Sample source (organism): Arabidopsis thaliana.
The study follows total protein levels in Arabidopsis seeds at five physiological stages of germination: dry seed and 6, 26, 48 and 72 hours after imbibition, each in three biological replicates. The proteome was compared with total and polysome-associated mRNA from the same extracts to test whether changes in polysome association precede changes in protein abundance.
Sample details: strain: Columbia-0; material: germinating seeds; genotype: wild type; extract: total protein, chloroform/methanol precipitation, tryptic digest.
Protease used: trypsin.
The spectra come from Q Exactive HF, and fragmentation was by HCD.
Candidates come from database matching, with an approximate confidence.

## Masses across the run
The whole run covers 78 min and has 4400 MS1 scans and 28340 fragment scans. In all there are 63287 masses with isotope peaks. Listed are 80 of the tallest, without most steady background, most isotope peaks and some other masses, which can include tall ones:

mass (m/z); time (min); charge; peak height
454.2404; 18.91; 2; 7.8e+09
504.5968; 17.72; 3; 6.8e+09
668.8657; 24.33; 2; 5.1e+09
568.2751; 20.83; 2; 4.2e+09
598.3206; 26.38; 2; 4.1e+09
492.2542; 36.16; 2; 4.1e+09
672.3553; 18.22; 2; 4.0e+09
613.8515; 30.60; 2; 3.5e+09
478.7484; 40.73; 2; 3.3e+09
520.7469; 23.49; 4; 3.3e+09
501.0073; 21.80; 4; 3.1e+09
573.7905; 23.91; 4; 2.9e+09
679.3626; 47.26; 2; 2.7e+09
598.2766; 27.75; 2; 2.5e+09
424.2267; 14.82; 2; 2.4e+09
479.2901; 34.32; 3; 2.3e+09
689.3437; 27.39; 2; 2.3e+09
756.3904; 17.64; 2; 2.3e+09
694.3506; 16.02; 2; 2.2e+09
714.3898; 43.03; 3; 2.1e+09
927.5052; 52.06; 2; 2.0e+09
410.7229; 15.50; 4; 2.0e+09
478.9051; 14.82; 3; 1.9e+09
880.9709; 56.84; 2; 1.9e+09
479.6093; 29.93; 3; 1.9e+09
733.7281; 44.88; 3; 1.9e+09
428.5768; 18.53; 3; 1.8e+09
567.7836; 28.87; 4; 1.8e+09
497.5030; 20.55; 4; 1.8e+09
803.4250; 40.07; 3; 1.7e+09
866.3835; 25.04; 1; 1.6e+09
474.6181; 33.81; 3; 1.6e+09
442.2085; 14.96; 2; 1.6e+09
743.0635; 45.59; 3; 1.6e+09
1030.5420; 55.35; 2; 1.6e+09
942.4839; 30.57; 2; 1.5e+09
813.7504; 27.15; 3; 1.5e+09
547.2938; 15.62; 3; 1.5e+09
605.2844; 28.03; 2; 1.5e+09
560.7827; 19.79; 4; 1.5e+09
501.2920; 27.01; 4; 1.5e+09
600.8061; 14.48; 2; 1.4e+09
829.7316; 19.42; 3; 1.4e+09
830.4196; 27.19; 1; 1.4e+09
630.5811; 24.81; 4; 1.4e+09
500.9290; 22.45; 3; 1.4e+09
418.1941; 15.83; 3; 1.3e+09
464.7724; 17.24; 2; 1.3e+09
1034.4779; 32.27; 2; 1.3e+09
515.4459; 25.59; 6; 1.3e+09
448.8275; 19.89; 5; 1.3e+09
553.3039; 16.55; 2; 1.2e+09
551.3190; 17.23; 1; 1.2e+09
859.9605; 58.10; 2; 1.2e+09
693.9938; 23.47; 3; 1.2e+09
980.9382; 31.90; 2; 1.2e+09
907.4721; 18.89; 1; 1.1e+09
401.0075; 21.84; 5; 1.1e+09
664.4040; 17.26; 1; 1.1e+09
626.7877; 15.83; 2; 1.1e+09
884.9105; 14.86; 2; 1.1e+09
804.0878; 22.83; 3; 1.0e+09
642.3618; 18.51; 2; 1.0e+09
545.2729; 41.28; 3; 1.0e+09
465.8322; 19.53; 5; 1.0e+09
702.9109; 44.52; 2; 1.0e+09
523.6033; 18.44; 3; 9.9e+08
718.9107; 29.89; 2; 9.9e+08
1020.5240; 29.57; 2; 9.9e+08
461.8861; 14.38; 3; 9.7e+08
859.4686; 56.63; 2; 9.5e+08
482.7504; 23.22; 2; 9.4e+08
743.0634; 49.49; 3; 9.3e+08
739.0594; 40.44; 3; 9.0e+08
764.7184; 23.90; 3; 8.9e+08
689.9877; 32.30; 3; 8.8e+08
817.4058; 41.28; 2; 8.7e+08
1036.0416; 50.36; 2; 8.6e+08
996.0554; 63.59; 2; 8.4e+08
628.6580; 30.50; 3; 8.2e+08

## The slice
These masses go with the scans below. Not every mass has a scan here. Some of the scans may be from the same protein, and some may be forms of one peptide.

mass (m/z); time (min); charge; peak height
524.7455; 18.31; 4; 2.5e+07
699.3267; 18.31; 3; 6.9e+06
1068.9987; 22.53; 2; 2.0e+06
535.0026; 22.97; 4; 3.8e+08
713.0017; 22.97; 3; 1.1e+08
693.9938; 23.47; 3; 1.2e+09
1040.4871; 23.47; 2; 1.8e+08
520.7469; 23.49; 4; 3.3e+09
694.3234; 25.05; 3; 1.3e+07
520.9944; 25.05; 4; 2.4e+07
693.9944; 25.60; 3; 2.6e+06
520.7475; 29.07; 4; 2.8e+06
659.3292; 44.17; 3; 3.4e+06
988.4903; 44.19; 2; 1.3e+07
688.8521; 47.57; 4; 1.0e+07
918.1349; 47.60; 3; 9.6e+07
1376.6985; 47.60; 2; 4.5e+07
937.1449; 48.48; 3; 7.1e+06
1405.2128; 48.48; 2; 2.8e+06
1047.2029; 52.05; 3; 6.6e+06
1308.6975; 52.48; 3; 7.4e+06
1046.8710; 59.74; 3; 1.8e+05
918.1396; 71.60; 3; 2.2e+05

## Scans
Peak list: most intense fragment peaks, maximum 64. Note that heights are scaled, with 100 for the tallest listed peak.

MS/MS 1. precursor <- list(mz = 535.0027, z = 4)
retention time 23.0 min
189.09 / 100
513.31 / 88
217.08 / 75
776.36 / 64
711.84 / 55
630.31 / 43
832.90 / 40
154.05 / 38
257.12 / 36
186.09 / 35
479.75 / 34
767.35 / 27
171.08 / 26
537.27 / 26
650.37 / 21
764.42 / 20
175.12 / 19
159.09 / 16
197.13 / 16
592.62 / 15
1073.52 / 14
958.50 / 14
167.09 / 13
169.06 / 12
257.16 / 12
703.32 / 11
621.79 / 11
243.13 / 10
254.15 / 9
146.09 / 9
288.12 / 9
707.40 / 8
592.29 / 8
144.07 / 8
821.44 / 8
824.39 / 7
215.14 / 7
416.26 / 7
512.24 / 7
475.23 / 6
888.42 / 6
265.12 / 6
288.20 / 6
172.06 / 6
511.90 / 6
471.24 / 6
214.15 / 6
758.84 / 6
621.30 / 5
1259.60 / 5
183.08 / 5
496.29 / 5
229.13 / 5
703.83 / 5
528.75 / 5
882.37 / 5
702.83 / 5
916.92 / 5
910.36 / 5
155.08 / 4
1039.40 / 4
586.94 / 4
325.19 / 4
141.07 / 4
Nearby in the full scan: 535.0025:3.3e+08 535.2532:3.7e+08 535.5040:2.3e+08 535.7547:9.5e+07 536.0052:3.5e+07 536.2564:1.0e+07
Peaks accounted for: y1 (175.12), y2 (288.20), y3 (416.26), y4 (513.31), y4++ (257.16), y5 (650.37), y6 (764.42), y7 (958.50), y7++ (479.75), y8 (1073.52), y8++ (537.27), y9 (1259.60), y9++ (630.31), y10++ (711.84), y11++ (776.36), y12++ (832.90), b2 (217.08), b3 (288.12), y4-NH3 (496.29), y7-NH3++ (471.24), y8-NH3++ (528.75), y9-H2O++ (621.30), y9-NH3++ (621.79), y10-H2O++ (702.83), y10-NH3++ (703.32), y11-H2O++ (767.35), y12-NH3++ (824.39), y13-NH3++ (888.42), y14-NH3++ (916.92), a2 (189.09), internal GQ (186.09), internal IE-CO (215.14), internal IE (243.13), internal AGQ (257.12), W immonium (159.09)
First choice: SEAGQIEYWDH[+57.0215]NHPQLR (medium, 70%)
Source protein: 12S seed storage protein CRC (CRC, Q96318), if the peptide is right

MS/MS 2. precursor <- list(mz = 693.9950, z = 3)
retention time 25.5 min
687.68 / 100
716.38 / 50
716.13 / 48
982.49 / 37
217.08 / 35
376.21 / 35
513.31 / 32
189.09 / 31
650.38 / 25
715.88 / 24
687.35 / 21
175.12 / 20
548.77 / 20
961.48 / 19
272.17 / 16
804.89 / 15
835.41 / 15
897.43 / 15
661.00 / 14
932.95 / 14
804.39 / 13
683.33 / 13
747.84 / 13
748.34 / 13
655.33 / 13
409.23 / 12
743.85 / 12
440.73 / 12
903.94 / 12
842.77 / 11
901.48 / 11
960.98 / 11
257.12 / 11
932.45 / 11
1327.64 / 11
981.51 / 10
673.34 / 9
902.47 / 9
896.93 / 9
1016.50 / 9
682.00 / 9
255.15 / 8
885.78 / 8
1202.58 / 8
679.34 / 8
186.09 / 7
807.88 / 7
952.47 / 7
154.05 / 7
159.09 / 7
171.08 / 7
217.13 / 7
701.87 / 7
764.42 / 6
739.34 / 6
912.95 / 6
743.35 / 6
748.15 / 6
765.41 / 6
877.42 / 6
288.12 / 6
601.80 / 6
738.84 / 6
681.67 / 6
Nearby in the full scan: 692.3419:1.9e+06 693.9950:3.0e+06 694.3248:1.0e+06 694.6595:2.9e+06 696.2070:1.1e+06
Peaks accounted for: y1 (175.12), y4 (513.31), y5 (650.38), y6 (764.42), y7 (901.48), y8 (1016.50), y9 (1202.58), y9++ (601.80), y10++ (683.33), y11++ (747.84), y12++ (804.39), y14++ (896.93), y15++ (932.45), b2 (217.08), b3 (288.12), y11-H2O++ (738.84), y11-NH3++ (739.34), a2 (189.09), internal AGQ (257.12), W immonium (159.09), y11++ iso1 (748.34), y12++ iso1 (804.89), y14++ iso1 (897.43), y15++ iso1 (932.95)
First choice: SEAGQIEYWDHNHPQLR (high, 99%)
Source protein: 12S seed storage protein CRC (CRC, Q96318)

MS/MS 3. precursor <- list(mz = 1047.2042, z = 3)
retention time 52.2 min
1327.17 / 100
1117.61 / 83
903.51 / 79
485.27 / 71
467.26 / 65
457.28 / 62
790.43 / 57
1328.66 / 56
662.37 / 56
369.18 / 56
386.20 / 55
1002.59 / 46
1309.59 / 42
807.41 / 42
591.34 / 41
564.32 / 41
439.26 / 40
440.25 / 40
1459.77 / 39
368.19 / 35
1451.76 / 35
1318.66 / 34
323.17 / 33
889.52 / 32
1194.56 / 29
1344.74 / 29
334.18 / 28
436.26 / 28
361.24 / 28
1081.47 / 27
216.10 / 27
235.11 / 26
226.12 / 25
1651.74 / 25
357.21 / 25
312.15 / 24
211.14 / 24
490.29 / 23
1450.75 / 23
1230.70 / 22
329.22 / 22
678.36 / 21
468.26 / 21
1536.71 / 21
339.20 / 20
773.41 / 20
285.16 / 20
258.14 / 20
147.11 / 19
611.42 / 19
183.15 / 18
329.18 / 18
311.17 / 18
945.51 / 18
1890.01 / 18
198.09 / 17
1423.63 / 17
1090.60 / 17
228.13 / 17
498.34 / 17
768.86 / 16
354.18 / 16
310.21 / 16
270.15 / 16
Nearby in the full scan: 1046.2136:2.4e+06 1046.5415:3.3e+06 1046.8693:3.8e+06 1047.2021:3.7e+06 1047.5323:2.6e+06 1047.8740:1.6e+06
Peaks accounted for: y1 (147.11), y3 (361.24), y4 (490.29), y5 (591.34), y6 (662.37), y7 (790.43), y8 (903.51), y9 (1002.59), y10 (1117.61), y11 (1230.70), y12 (1344.74), y13 (1459.77), y23++ (1327.17), b2 (216.10), b3 (329.18), b4 (386.20), b5 (485.27), y7-NH3 (773.41), y23-NH3++ (1318.66), b2-H2O (198.09), b3-H2O (311.17), b3-NH3 (312.15), b4-H2O (368.19), b4-NH3 (369.18), b5-H2O (467.26), b6-H2O (564.32), a5 (457.28), internal PQ (226.12), internal NL (228.13), internal SLG (258.14), internal PPQ (323.17), internal PQL (339.20), internal SLGV (357.21), internal PPQL (436.26), internal PPQLQN (678.36)
First choice: QSLGVPPQLQNEC[+57.0215]NLDNLDVLQATETIK picked at isotope +2 (fairly high, 95%)
Source protein: 12S seed storage protein CRC (CRC, Q96318)

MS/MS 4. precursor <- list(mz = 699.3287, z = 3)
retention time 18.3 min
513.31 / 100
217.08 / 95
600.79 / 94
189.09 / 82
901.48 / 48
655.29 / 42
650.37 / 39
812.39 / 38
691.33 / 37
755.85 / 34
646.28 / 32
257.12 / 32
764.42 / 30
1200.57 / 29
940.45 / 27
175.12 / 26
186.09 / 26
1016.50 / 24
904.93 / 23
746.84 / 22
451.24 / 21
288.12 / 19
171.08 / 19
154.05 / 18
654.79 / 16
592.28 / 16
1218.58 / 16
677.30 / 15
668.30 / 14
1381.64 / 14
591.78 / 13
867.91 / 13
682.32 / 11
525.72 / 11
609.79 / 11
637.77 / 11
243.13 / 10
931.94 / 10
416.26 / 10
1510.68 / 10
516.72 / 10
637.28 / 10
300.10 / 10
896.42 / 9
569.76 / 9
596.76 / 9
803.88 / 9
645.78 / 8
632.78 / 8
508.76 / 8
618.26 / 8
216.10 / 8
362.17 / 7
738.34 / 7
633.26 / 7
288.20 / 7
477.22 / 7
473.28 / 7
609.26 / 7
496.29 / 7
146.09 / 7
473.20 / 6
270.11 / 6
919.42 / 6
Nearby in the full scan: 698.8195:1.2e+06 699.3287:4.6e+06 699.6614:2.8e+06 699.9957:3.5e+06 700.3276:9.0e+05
Compared with scan 2, this peptide measures about 16.00 Da heavier. The peaks in common include that scan's b2, b3, y1, y4, y5, y6, y7 and y8. Shifted by that mass, divided by the ion's charge: that scan's y9 to 1218.58, y9++ to 609.79, y10++ to 691.33, y11++ to 755.85, y12++ to 812.39.
Peaks accounted for: y1 (175.12), y2 (288.20), y3 (416.26), y4 (513.31), y5 (650.37), y6 (764.42), y7 (901.48), y7++ (451.24), y8 (1016.50), y8++ (508.76), y9 (1218.58), y9++ (609.79), y10 (1381.64), y10++ (691.33), y11 (1510.68), y11++ (755.85), y12++ (812.39), y14++ (904.93), y15++ (940.45), b2 (217.08), b3 (288.12), b5 (473.20), y4-NH3 (496.29), y9-H2O (1200.57), y9-H2O++ (600.79), y10-H2O++ (682.32), y11-H2O++ (746.84), y12-NH3++ (803.88), y13-NH3++ (867.91), y14-NH3++ (896.42), y15-NH3++ (931.94), b3-H2O (270.11), a2 (189.09), internal GQ (186.09), internal IE (243.13), internal AGQ (257.12), internal NHPQ (477.22)
First choice: SEAGQIEYW[+15.9949]DHNHPQLR (fairly high, 90%)
Source protein: 12S seed storage protein CRC (CRC, Q96318)

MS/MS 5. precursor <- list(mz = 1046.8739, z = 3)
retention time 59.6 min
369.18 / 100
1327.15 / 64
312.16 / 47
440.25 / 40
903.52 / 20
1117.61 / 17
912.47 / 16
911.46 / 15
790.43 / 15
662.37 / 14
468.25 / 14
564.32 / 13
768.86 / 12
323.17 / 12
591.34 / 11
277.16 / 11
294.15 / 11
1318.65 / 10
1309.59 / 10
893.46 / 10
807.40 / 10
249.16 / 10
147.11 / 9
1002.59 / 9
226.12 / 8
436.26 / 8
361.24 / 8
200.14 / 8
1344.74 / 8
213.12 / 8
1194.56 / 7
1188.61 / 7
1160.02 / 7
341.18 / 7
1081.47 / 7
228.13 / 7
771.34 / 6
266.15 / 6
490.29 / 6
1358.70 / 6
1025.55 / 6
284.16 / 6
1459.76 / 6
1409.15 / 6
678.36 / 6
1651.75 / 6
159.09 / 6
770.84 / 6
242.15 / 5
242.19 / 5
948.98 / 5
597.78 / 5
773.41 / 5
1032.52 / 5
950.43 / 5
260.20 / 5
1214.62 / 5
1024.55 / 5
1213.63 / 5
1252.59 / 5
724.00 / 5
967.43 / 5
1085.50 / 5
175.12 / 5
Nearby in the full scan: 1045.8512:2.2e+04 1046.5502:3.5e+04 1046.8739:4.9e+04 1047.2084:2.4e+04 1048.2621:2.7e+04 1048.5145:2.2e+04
Peaks accounted for: y1 (147.11), y2 (260.20), y3 (361.24), y4 (490.29), y5 (591.34), y6 (662.37), y7 (790.43), y8 (903.52), y10 (1117.61), y12 (1344.74), y13 (1459.76), y2-H2O (242.19), y7-NH3 (773.41), y23-NH3++ (1318.65), b3-NH3 (312.16), b4-NH3 (369.18), b5-NH3 (468.25), b6-H2O (564.32), internal NL-CO (200.14), internal PQ (226.12), internal NL (228.13), internal QL (242.15), internal PPQ (323.17), internal PPQL (436.26), internal PPQLQN (678.36)
First choice: QSLGVPPQLQNEC[+57.0215]NLDNLDVLQATETIK picked at isotope +1 (medium, 80%); else Q[+0.9840]SLGVPPQLQNEC[+57.0215]NLDNLDVLQATETIK (very low, 5%)
Source protein: 12S seed storage protein CRC (CRC, Q96318)

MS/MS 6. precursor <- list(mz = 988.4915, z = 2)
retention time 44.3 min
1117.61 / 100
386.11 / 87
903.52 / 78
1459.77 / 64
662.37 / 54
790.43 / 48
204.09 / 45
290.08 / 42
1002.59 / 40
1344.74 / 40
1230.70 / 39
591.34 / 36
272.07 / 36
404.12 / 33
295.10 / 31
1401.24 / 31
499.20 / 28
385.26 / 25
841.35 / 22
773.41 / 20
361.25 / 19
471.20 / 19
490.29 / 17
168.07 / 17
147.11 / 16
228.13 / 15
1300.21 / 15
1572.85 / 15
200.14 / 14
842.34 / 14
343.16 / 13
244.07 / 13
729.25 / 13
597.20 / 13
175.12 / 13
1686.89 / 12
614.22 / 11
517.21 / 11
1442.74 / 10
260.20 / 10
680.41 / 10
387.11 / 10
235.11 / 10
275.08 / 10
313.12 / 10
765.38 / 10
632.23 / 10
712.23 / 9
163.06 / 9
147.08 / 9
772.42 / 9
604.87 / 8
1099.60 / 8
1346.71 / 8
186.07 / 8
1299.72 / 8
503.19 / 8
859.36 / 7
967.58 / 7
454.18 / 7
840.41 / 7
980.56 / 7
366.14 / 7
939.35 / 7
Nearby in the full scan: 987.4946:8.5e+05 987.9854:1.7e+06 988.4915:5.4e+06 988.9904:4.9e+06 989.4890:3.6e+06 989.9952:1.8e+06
Peaks accounted for: y1 (147.11), y2 (260.20), y3 (361.25), y4 (490.29), y5 (591.34), y6 (662.37), y7 (790.43), y8 (903.52), y9 (1002.59), y10 (1117.61), y11 (1230.70), y12 (1344.74), y13 (1459.77), y14 (1572.85), y15 (1686.89), b2 (290.08), b3 (404.12), b4 (517.21), b5 (632.23), b7 (859.36), y7-H2O (772.42), y7-NH3 (773.41), y10-H2O (1099.60), y13-NH3 (1442.74), b2-H2O (272.07), b3-H2O (386.11), b4-H2O (499.20), b5-H2O (614.22), b6-NH3 (729.25), b7-H2O (841.35), b7-NH3 (842.34), internal NL-CO (200.14), internal NL (228.13), internal C[+57.0215]N (275.08), internal NLD (343.16), internal C[+57.0215]NLD (503.19)
First choice: EC[+57.0215]NLDNLDVLQATETIK (high, 99%)
Source protein: 12S seed storage protein CRC (CRC, Q96318)

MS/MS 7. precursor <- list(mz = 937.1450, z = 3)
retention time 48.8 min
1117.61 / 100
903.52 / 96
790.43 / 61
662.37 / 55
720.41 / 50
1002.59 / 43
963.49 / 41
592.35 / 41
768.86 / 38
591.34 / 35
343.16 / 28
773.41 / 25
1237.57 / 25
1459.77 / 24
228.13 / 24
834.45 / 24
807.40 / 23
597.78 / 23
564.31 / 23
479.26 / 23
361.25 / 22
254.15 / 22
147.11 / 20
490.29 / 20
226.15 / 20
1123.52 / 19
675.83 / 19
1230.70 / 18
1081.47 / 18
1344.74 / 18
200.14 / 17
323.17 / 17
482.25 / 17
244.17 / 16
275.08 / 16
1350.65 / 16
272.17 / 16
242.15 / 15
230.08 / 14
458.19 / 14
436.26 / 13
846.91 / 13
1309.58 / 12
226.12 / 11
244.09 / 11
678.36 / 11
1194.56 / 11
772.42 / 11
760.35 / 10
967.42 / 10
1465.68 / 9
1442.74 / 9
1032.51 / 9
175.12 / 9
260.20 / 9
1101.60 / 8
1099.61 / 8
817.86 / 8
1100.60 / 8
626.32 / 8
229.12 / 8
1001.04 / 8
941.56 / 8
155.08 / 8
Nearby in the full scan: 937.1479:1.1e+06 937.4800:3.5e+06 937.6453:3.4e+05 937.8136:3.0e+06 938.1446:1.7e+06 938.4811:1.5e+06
Against scan 6, this peptide measures about 833.44 Da heavier. The peaks in common include that scan's y6, y7, y8, y9, y10, y11, y12 and y13. Moved by the same mass: that scan's b2 to 1123.52 (b10 here), b3 to 1237.57 (b11 here), b4 to 1350.65 (b12 here), b5 to 1465.68 (b13 here).
Peaks accounted for: y1 (147.11), y2 (260.20), y3 (361.25), y4 (490.29), y5 (591.34), y6 (662.37), y7 (790.43), y8 (903.52), y9 (1002.59), y10 (1117.61), y11 (1230.70), y12 (1344.74), y13 (1459.77), b3 (254.15), b5 (479.26), b6 (592.35), b7 (720.41), b8 (834.45), b9 (963.49), b10 (1123.52), b11 (1237.57), b12 (1350.65), b13 (1465.68), y7-H2O (772.42), y7-NH3 (773.41), y10-H2O (1099.61), y13-NH3 (1442.74), a3 (226.15), internal NL-CO (200.14), internal PQ (226.12), internal NL (228.13), internal DN (230.08), internal QL (242.15), internal NE (244.09), internal C[+57.0215]N (275.08), internal PPQ (323.17), internal NLD (343.16), internal PPQL (436.26), internal DNLD (458.19), internal PPQLQ (564.31), internal PPQLQN (678.36)
First choice: GVPPQLQNEC[+57.0215]NLDNLDVLQATETIK (high, 99%)
Source protein: 12S seed storage protein CRC (CRC, Q96318)

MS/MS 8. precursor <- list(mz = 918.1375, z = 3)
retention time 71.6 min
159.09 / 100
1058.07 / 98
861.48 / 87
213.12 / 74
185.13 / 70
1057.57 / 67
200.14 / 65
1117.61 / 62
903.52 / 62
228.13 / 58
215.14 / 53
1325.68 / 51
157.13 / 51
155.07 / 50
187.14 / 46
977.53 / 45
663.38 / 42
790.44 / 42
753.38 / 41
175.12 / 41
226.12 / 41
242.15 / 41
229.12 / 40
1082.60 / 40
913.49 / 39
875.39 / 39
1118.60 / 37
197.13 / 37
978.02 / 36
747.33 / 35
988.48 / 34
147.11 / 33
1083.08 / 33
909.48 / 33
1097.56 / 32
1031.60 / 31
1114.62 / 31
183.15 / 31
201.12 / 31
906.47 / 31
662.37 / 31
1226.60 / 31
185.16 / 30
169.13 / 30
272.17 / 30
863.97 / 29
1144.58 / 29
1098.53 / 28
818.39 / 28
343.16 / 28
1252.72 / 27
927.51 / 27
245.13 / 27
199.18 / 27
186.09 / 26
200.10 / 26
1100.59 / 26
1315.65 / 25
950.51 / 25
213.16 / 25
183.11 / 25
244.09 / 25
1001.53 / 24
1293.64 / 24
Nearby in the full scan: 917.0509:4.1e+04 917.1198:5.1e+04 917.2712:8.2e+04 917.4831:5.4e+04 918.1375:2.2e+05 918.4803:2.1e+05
Against scan 7, the neutral mass is about 57.02 Da lighter. The peaks in common include scan 7's y1, y6, y7, y8 and y10. Moved by the same mass: scan 7's b3 to 197.13 (b2 here), b7 to 663.38 (b6 here), b9 to 906.47 (b8 here), b12 to 1293.64 (b11 here).
Peaks accounted for: y1 (147.11), y6 (662.37), y7 (790.44), y8 (903.52), y10 (1117.61), y17++ (988.48), b2 (197.13), b6 (663.38), b8 (906.47), b11 (1293.64), y10-NH3 (1100.59), a2 (169.13)
First choice: VPPQLQNEC[+57.0215]NLDNLDVLQATETIK (fairly high, 90%)
Source protein: 12S seed storage protein CRC (CRC, Q96318)

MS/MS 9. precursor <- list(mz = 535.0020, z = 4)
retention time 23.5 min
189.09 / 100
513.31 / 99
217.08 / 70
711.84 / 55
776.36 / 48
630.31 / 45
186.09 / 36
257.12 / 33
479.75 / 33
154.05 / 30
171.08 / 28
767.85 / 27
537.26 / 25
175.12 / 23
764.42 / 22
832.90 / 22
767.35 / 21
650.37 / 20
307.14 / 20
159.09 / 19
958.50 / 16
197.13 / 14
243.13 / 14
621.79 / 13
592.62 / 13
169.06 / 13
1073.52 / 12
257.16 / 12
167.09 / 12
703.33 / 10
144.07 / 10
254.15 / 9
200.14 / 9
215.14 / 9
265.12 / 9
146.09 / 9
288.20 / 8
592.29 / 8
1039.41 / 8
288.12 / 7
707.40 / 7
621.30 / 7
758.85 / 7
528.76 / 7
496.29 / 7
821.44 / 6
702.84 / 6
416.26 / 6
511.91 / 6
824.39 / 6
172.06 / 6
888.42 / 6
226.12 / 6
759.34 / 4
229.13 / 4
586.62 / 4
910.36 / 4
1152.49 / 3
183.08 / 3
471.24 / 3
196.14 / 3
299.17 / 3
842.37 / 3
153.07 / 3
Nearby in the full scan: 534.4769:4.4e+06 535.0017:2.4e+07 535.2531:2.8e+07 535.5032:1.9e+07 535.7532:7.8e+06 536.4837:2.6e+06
Peaks accounted for: y1 (175.12), y2 (288.20), y3 (416.26), y4 (513.31), y4++ (257.16), y5 (650.37), y6 (764.42), y7 (958.50), y7++ (479.75), y8 (1073.52), y8++ (537.26), y9++ (630.31), y10++ (711.84), y11++ (776.36), y12++ (832.90), b2 (217.08), b3 (288.12), y4-NH3 (496.29), y7-NH3++ (471.24), y9-H2O++ (621.30), y9-NH3++ (621.79), y10-NH3++ (703.33), y11-H2O++ (767.35), y11-NH3++ (767.85), y12-NH3++ (824.39), y13-NH3++ (888.42), a2 (189.09), internal GQ (186.09), internal IE-CO (215.14), internal PQ (226.12), internal IE (243.13), internal AGQ (257.12), internal GQI (299.17), W immonium (159.09)
First choice: SEAGQIEYWDH[+57.0215]NHPQLR (low, 45%); else SEAGQIEYWDHNH[+57.0215]PQLR (very low, 25%)
Source protein: 12S seed storage protein CRC (CRC, Q96318), if the peptide is right

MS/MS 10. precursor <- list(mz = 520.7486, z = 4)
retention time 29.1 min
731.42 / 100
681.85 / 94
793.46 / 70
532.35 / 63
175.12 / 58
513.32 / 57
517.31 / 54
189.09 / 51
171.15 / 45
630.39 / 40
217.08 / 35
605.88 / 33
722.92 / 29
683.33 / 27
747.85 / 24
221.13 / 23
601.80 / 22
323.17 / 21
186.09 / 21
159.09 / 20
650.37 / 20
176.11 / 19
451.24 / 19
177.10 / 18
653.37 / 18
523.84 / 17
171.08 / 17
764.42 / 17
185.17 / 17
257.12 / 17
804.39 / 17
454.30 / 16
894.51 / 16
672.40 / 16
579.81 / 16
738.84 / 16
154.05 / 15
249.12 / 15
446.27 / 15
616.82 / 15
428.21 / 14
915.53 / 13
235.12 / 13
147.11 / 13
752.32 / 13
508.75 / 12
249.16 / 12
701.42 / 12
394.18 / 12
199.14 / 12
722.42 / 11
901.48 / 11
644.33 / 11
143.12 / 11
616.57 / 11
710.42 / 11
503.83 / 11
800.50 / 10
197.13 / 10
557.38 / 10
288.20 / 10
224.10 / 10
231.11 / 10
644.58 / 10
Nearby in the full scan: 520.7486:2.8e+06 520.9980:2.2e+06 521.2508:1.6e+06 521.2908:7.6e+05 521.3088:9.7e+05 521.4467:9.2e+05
Same neutral mass as scan 2, in a different charge state, but 4 min later. The peaks in common include that scan's y4, y5, y6, y7, y9++, y10++, y11++ and y12++.
Peaks accounted for: y1 (175.12), y2 (288.20), y4 (513.32), y5 (650.37), y6 (764.42), y7 (901.48), y7++ (451.24), y8++ (508.75), y9++ (601.80), y10++ (683.33), y11++ (747.85), y12++ (804.39), b2 (217.08), y11-H2O++ (738.84), a2 (189.09), internal AGQ (257.12), W immonium (159.09)
First choice: SEAGQIEYWDHNHPQLR (high, 99%)
Source protein: 12S seed storage protein CRC (CRC, Q96318)

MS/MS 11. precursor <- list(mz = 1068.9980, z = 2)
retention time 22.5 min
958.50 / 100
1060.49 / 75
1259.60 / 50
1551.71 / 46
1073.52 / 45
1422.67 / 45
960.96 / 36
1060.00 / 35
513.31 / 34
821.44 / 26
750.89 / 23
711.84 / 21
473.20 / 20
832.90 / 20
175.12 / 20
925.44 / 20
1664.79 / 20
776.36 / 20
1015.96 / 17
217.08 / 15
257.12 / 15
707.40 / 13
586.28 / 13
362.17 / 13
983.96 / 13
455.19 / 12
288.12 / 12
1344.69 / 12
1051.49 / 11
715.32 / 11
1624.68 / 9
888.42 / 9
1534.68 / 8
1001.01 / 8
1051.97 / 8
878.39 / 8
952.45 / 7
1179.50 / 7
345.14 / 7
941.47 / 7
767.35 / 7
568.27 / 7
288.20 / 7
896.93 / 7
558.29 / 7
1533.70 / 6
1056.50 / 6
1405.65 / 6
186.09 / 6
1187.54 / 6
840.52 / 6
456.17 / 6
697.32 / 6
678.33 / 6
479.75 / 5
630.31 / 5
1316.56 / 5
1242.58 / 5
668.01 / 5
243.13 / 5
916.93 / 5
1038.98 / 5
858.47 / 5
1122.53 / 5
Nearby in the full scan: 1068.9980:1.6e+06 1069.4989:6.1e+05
Relative to scan 10, this peptide measures about 57.02 Da heavier. The peaks in common include that scan's b2, y2 and y4. Moved by the same mass, divided by the ion's charge: that scan's y5 to 707.40, y6 to 821.44, y7 to 958.50, y9++ to 630.31, y10++ to 711.84.
Peaks accounted for: y2 (288.20), y4 (513.31), y5 (707.40), y6 (821.44), y7 (958.50), y8 (1073.52), y9 (1259.60), y9++ (630.31), y10 (1422.67), y10++ (711.84), y11 (1551.71), y11++ (776.36), y12 (1664.79), y12++ (832.90), y13++ (896.93), y14++ (925.44), y15++ (960.96), b2 (217.08), b3 (288.12), b4 (345.14), b5 (473.20), b6 (586.28), b7 (715.32), b8 (878.39), b10 (1179.50), b11 (1316.56), b13 (1624.68), y7-NH3 (941.47), y8-NH3 (1056.50), y9-NH3 (1242.58), y10-NH3 (1405.65), y11-H2O (1533.70), y11-NH3 (1534.68), y11-H2O++ (767.35), y13-NH3++ (888.42), y14-NH3++ (916.93), y15-NH3++ (952.45), b5-H2O (455.19), b5-NH3 (456.17), b6-H2O (568.27), b7-H2O (697.32), a6 (558.29), parent-H2O++ (1060.00), parent-NH3++ (1060.49), internal IE (243.13), internal AGQ (257.12)
First choice: SEAGQIEYWDHNH[+57.0215]PQLR (fairly high, 90%)
Source protein: 12S seed storage protein CRC (CRC, Q96318)

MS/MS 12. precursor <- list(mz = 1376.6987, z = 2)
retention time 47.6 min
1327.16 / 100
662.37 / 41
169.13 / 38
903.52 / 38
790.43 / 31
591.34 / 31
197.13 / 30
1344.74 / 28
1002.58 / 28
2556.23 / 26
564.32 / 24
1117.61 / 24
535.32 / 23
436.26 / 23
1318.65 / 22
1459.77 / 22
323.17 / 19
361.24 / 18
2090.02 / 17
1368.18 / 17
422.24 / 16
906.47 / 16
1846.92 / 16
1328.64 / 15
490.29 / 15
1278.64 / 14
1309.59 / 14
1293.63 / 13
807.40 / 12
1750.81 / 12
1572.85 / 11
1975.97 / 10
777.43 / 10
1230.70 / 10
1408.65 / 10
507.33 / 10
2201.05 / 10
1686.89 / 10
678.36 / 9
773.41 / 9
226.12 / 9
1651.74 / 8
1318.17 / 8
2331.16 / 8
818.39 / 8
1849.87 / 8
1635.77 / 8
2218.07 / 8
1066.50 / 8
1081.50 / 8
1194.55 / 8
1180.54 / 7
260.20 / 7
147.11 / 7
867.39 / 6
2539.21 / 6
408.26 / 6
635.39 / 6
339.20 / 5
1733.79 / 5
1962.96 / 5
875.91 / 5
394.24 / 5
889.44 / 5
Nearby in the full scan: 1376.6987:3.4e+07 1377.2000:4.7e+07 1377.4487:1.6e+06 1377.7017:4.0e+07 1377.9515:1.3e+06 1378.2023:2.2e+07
The same neutral mass as scan 8, in a different charge state, but 24 min earlier. Shared peaks include scan 8's b2, b8, b11, y1, y6, y7, y8 and y10.
Peaks accounted for: y1 (147.11), y2 (260.20), y3 (361.24), y4 (490.29), y5 (591.34), y6 (662.37), y7 (790.43), y8 (903.52), y9 (1002.58), y10 (1117.61), y11 (1230.70), y12 (1344.74), y13 (1459.77), y14 (1572.85), y15 (1686.89), y16 (1846.92), y17 (1975.97), y18 (2090.02), y19 (2218.07), y20 (2331.16), y22++ (1278.64), y23++ (1327.16), b2 (197.13), b4 (422.24), b5 (535.32), b7 (777.43), b8 (906.47), b9 (1066.50), b10 (1180.54), b11 (1293.63), b12 (1408.65), b14 (1635.77), b15 (1750.81), b16 (1849.87), b17 (1962.96), y7-NH3 (773.41), y19-NH3 (2201.05), y23-NH3++ (1318.65), b8-NH3 (889.44), b15-NH3 (1733.79), a2 (169.13), a4 (394.24), a5 (507.33), parent-NH3++ (1368.18), internal PQ (226.12), internal PPQ (323.17), internal PQL (339.20), internal PPQL (436.26), internal PPQLQ (564.32), internal PPQLQN (678.36)
First choice: VPPQLQNEC[+57.0215]NLDNLDVLQATETIK (high, 99%)
Source protein: 12S seed storage protein CRC (CRC, Q96318)

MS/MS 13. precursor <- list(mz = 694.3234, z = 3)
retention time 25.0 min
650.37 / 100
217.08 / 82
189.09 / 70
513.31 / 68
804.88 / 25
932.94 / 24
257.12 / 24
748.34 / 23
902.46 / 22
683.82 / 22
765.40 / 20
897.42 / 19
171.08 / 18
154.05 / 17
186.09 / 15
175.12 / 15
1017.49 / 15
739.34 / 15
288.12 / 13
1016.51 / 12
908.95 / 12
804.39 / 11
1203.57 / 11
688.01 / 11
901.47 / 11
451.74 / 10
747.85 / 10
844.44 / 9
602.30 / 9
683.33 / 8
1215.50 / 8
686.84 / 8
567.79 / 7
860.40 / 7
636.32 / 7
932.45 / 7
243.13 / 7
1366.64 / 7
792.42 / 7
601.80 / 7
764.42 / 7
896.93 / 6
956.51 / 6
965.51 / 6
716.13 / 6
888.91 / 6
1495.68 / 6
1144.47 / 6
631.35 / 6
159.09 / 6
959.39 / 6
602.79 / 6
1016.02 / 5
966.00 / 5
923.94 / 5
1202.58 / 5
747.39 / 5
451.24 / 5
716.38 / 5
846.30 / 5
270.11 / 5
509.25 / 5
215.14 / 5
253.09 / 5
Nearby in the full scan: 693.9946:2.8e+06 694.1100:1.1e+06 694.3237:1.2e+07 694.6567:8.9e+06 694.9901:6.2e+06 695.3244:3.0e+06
Compared with scan 10, this peptide measures about 0.98 Da heavier. Recurring here: scan 10's b2, y1, y4 and y5. Shifted by that mass, divided by the ion's charge: that scan's y6 to 765.40, y7 to 902.46, y7++ to 451.74, y8++ to 509.25, y9++ to 602.30.
Peaks accounted for: y1 (175.12), y4 (513.31), y5 (650.37), y6 (765.40), y7 (902.46), y7++ (451.74), y8 (1017.49), y8++ (509.25), y9 (1203.57), y9++ (602.30), y10 (1366.64), y10++ (683.82), y11 (1495.68), y11++ (748.34), y12++ (804.88), y14++ (897.42), y15++ (932.94), b2 (217.08), b3 (288.12), y11-H2O++ (739.34), y13-NH3++ (860.40), y14-NH3++ (888.91), y15-H2O++ (923.94), b3-H2O (270.11), a2 (189.09), internal GQ (186.09), internal IE-CO (215.14), internal IE (243.13), internal DH (253.09), internal AGQ (257.12), W immonium (159.09)
First choice: SEAGQIEYWDHN[+0.9840]HPQLR (high, 98%)
Source protein: 12S seed storage protein CRC (CRC, Q96318)

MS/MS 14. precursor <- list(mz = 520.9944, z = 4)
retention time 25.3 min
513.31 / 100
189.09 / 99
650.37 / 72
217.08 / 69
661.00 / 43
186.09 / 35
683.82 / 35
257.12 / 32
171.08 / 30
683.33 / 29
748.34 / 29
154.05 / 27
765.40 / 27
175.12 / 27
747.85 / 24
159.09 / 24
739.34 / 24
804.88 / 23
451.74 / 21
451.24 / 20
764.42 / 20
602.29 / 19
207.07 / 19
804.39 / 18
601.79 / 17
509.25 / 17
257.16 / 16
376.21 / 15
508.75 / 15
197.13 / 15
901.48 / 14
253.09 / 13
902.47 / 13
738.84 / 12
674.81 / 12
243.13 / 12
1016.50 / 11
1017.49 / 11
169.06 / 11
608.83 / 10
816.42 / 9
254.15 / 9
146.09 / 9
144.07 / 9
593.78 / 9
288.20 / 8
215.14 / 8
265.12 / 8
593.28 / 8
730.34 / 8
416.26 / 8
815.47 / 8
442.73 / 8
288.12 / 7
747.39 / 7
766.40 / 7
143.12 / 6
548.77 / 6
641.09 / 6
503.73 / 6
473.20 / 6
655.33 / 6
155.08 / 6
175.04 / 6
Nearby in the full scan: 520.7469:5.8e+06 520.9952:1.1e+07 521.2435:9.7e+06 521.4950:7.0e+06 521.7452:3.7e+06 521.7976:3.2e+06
Peaks accounted for: y1 (175.12), y2 (288.20), y3 (416.26), y4 (513.31), y4++ (257.16), y5 (650.37), y6 (764.42), y7 (901.48), y7++ (451.24), y8 (1016.50), y8++ (508.75), y9++ (601.79), y10++ (683.33), y11++ (747.85), y12++ (804.39), b2 (217.08), b3 (288.12), b5 (473.20), y6-NH3 (747.39), y7-NH3++ (442.73), y9-NH3++ (593.28), y10-NH3++ (674.81), y11-H2O++ (738.84), y11-NH3++ (739.34), a2 (189.09), internal GQ (186.09), internal IE-CO (215.14), internal IE (243.13), internal DH (253.09), internal AGQ (257.12), W immonium (159.09), y8++ iso1 (509.25), y9-NH3++ iso1 (593.78), y9++ iso1 (602.29), y10++ iso1 (683.82), y11++ iso1 (748.34)
First choice: SEAGQIEYWDHNHPQLR picked at isotope +1 (medium, 65%); else SEAGQ[+0.9840]IEYWDHNHPQLR (very low, 10%)
Source protein: 12S seed storage protein CRC (CRC, Q96318), if the peptide is right

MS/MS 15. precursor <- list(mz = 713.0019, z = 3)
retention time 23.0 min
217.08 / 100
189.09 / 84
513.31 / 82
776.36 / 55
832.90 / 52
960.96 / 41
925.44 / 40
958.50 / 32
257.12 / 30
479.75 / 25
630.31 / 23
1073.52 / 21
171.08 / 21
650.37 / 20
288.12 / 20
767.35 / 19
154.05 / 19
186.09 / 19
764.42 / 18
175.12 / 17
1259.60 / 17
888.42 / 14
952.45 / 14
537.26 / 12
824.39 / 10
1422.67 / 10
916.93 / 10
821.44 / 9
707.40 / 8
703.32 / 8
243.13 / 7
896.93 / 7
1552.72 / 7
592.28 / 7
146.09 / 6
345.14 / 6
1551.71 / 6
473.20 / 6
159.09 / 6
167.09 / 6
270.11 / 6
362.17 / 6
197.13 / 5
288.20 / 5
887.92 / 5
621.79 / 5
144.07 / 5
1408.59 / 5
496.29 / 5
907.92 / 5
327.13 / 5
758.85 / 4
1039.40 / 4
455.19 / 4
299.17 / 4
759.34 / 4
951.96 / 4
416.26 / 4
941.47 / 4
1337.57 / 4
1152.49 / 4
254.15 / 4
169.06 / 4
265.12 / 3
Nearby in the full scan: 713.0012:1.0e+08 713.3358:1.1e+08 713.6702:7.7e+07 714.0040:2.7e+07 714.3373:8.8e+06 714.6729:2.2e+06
Same neutral mass as scan 11, in a different charge state and at about the same time. A modification may sit on another residue here, which would move the fragments between the two sites. The peaks in common include scan 11's y9++, y10, y11, y11++, y12++, y13++, y14++ and y15++.
Peaks accounted for: y1 (175.12), y2 (288.20), y3 (416.26), y4 (513.31), y5 (650.37), y6 (764.42), y7 (958.50), y7++ (479.75), y8 (1073.52), y8++ (537.26), y9 (1259.60), y9++ (630.31), y10 (1422.67), y11 (1551.71), y11++ (776.36), y12++ (832.90), y13++ (896.93), y14++ (925.44), y15++ (960.96), b2 (217.08), b3 (288.12), b4 (345.14), b5 (473.20), y4-NH3 (496.29), y7-NH3 (941.47), y9-NH3++ (621.79), y10-NH3++ (703.32), y11-H2O++ (767.35), y12-NH3++ (824.39), y13-H2O++ (887.92), y13-NH3++ (888.42), y14-NH3++ (916.93), y15-H2O++ (951.96), y15-NH3++ (952.45), b3-H2O (270.11), b4-H2O (327.13), b5-H2O (455.19), a2 (189.09), internal GQ (186.09), internal IE (243.13), internal AGQ (257.12), internal GQI (299.17), W immonium (159.09), y11 iso1 (1552.72)
First choice: SEAGQIEYWDH[+57.0215]NHPQLR (medium, 65%); else SEAGQIEYWDHNH[+57.0215]PQLR (very low, 5%)
Source protein: 12S seed storage protein CRC (CRC, Q96318), if the peptide is right

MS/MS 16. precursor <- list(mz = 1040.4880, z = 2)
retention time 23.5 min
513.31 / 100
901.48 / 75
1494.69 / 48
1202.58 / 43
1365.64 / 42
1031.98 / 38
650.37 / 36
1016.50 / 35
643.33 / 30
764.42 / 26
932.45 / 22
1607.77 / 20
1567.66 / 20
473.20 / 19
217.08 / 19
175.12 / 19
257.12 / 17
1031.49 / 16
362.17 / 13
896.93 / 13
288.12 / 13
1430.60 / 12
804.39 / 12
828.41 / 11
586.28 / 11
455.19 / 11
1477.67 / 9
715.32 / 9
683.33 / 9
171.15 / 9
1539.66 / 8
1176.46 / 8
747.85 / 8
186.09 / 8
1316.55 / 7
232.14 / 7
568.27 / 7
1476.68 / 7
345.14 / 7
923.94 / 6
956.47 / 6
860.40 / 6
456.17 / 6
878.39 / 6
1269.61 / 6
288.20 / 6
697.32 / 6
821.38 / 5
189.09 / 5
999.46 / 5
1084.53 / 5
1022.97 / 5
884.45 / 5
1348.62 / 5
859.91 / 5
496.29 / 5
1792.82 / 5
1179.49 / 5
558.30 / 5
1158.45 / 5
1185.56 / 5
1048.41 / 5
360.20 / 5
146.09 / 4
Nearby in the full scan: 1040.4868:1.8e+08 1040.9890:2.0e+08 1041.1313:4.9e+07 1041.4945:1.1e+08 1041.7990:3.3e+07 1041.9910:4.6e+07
Same neutral mass as scan 2, at another charge, but 2 min earlier. The peaks in common include that scan's y7, y8, y9, y10++, y11++, y12++, y14++ and y15++.
Peaks accounted for: y1 (175.12), y2 (288.20), y4 (513.31), y5 (650.37), y6 (764.42), y7 (901.48), y8 (1016.50), y9 (1202.58), y10 (1365.64), y10++ (683.33), y11 (1494.69), y11++ (747.85), y12 (1607.77), y12++ (804.39), y14++ (896.93), y15++ (932.45), b2 (217.08), b3 (288.12), b4 (345.14), b5 (473.20), b6 (586.28), b7 (715.32), b8 (878.39), b10 (1179.49), b11 (1316.55), b12 (1430.60), b13 (1567.66), y4-NH3 (496.29), y7-NH3 (884.45), y9-NH3 (1185.56), y10-NH3 (1348.62), y11-H2O (1476.68), y11-NH3 (1477.67), y13-NH3++ (859.91), y15-NH3++ (923.94), b5-H2O (455.19), b5-NH3 (456.17), b6-H2O (568.27), b7-H2O (697.32), a2 (189.09), a13 (1539.66), parent-H2O++ (1031.49), parent-NH3++ (1031.98), internal GQ (186.09), internal AGQ (257.12)
First choice: SEAGQIEYWDHNHPQLR (high, 99%)
Source protein: 12S seed storage protein CRC (CRC, Q96318)

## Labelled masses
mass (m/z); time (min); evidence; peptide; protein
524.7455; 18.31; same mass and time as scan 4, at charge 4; SEAGQIEYW[+15.9949]DHNHPQLR; CRC
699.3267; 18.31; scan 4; SEAGQIEYW[+15.9949]DHNHPQLR; CRC
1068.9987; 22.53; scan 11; SEAGQIEYWDHNH[+57.0215]PQLR; CRC
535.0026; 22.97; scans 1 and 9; SEAGQIEYWDH[+57.0215]NHPQLR (uncertain); CRC, if the peptide is right
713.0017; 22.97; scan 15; SEAGQIEYWDH[+57.0215]NHPQLR (uncertain); CRC, if the peptide is right
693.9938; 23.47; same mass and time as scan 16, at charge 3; SEAGQIEYWDHNHPQLR; CRC
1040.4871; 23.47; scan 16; SEAGQIEYWDHNHPQLR; CRC
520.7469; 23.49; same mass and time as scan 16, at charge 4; SEAGQIEYWDHNHPQLR; CRC
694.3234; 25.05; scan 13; SEAGQIEYWDHN[+0.9840]HPQLR; CRC
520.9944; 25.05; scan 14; SEAGQIEYWDHNHPQLR picked at isotope +1 (uncertain); CRC, if the peptide is right
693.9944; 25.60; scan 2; SEAGQIEYWDHNHPQLR; CRC
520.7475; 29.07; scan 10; SEAGQIEYWDHNHPQLR; CRC
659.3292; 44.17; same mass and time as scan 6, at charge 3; EC[+57.0215]NLDNLDVLQATETIK; CRC
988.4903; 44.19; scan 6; EC[+57.0215]NLDNLDVLQATETIK; CRC
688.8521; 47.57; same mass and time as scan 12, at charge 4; VPPQLQNEC[+57.0215]NLDNLDVLQATETIK; CRC
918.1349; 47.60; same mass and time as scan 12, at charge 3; VPPQLQNEC[+57.0215]NLDNLDVLQATETIK; CRC
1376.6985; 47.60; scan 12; VPPQLQNEC[+57.0215]NLDNLDVLQATETIK; CRC
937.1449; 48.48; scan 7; GVPPQLQNEC[+57.0215]NLDNLDVLQATETIK; CRC
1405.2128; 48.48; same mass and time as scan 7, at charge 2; GVPPQLQNEC[+57.0215]NLDNLDVLQATETIK; CRC
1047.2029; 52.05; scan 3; QSLGVPPQLQNEC[+57.0215]NLDNLDVLQATETIK picked at isotope +2; CRC
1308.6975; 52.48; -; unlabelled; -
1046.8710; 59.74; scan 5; QSLGVPPQLQNEC[+57.0215]NLDNLDVLQATETIK picked at isotope +1 (uncertain); CRC
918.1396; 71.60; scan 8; VPPQLQNEC[+57.0215]NLDNLDVLQATETIK; CRC

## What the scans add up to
- Scans 2, 3, 4, 5, 6, 7, 8, 10, 11, 12, 13 and 16: 5 peptides of 12S seed storage protein CRC (CRC, Q96318). These scans cover residues 25-69 of its 524 residues. Scans 1, 9, 14 and 15 may belong here too.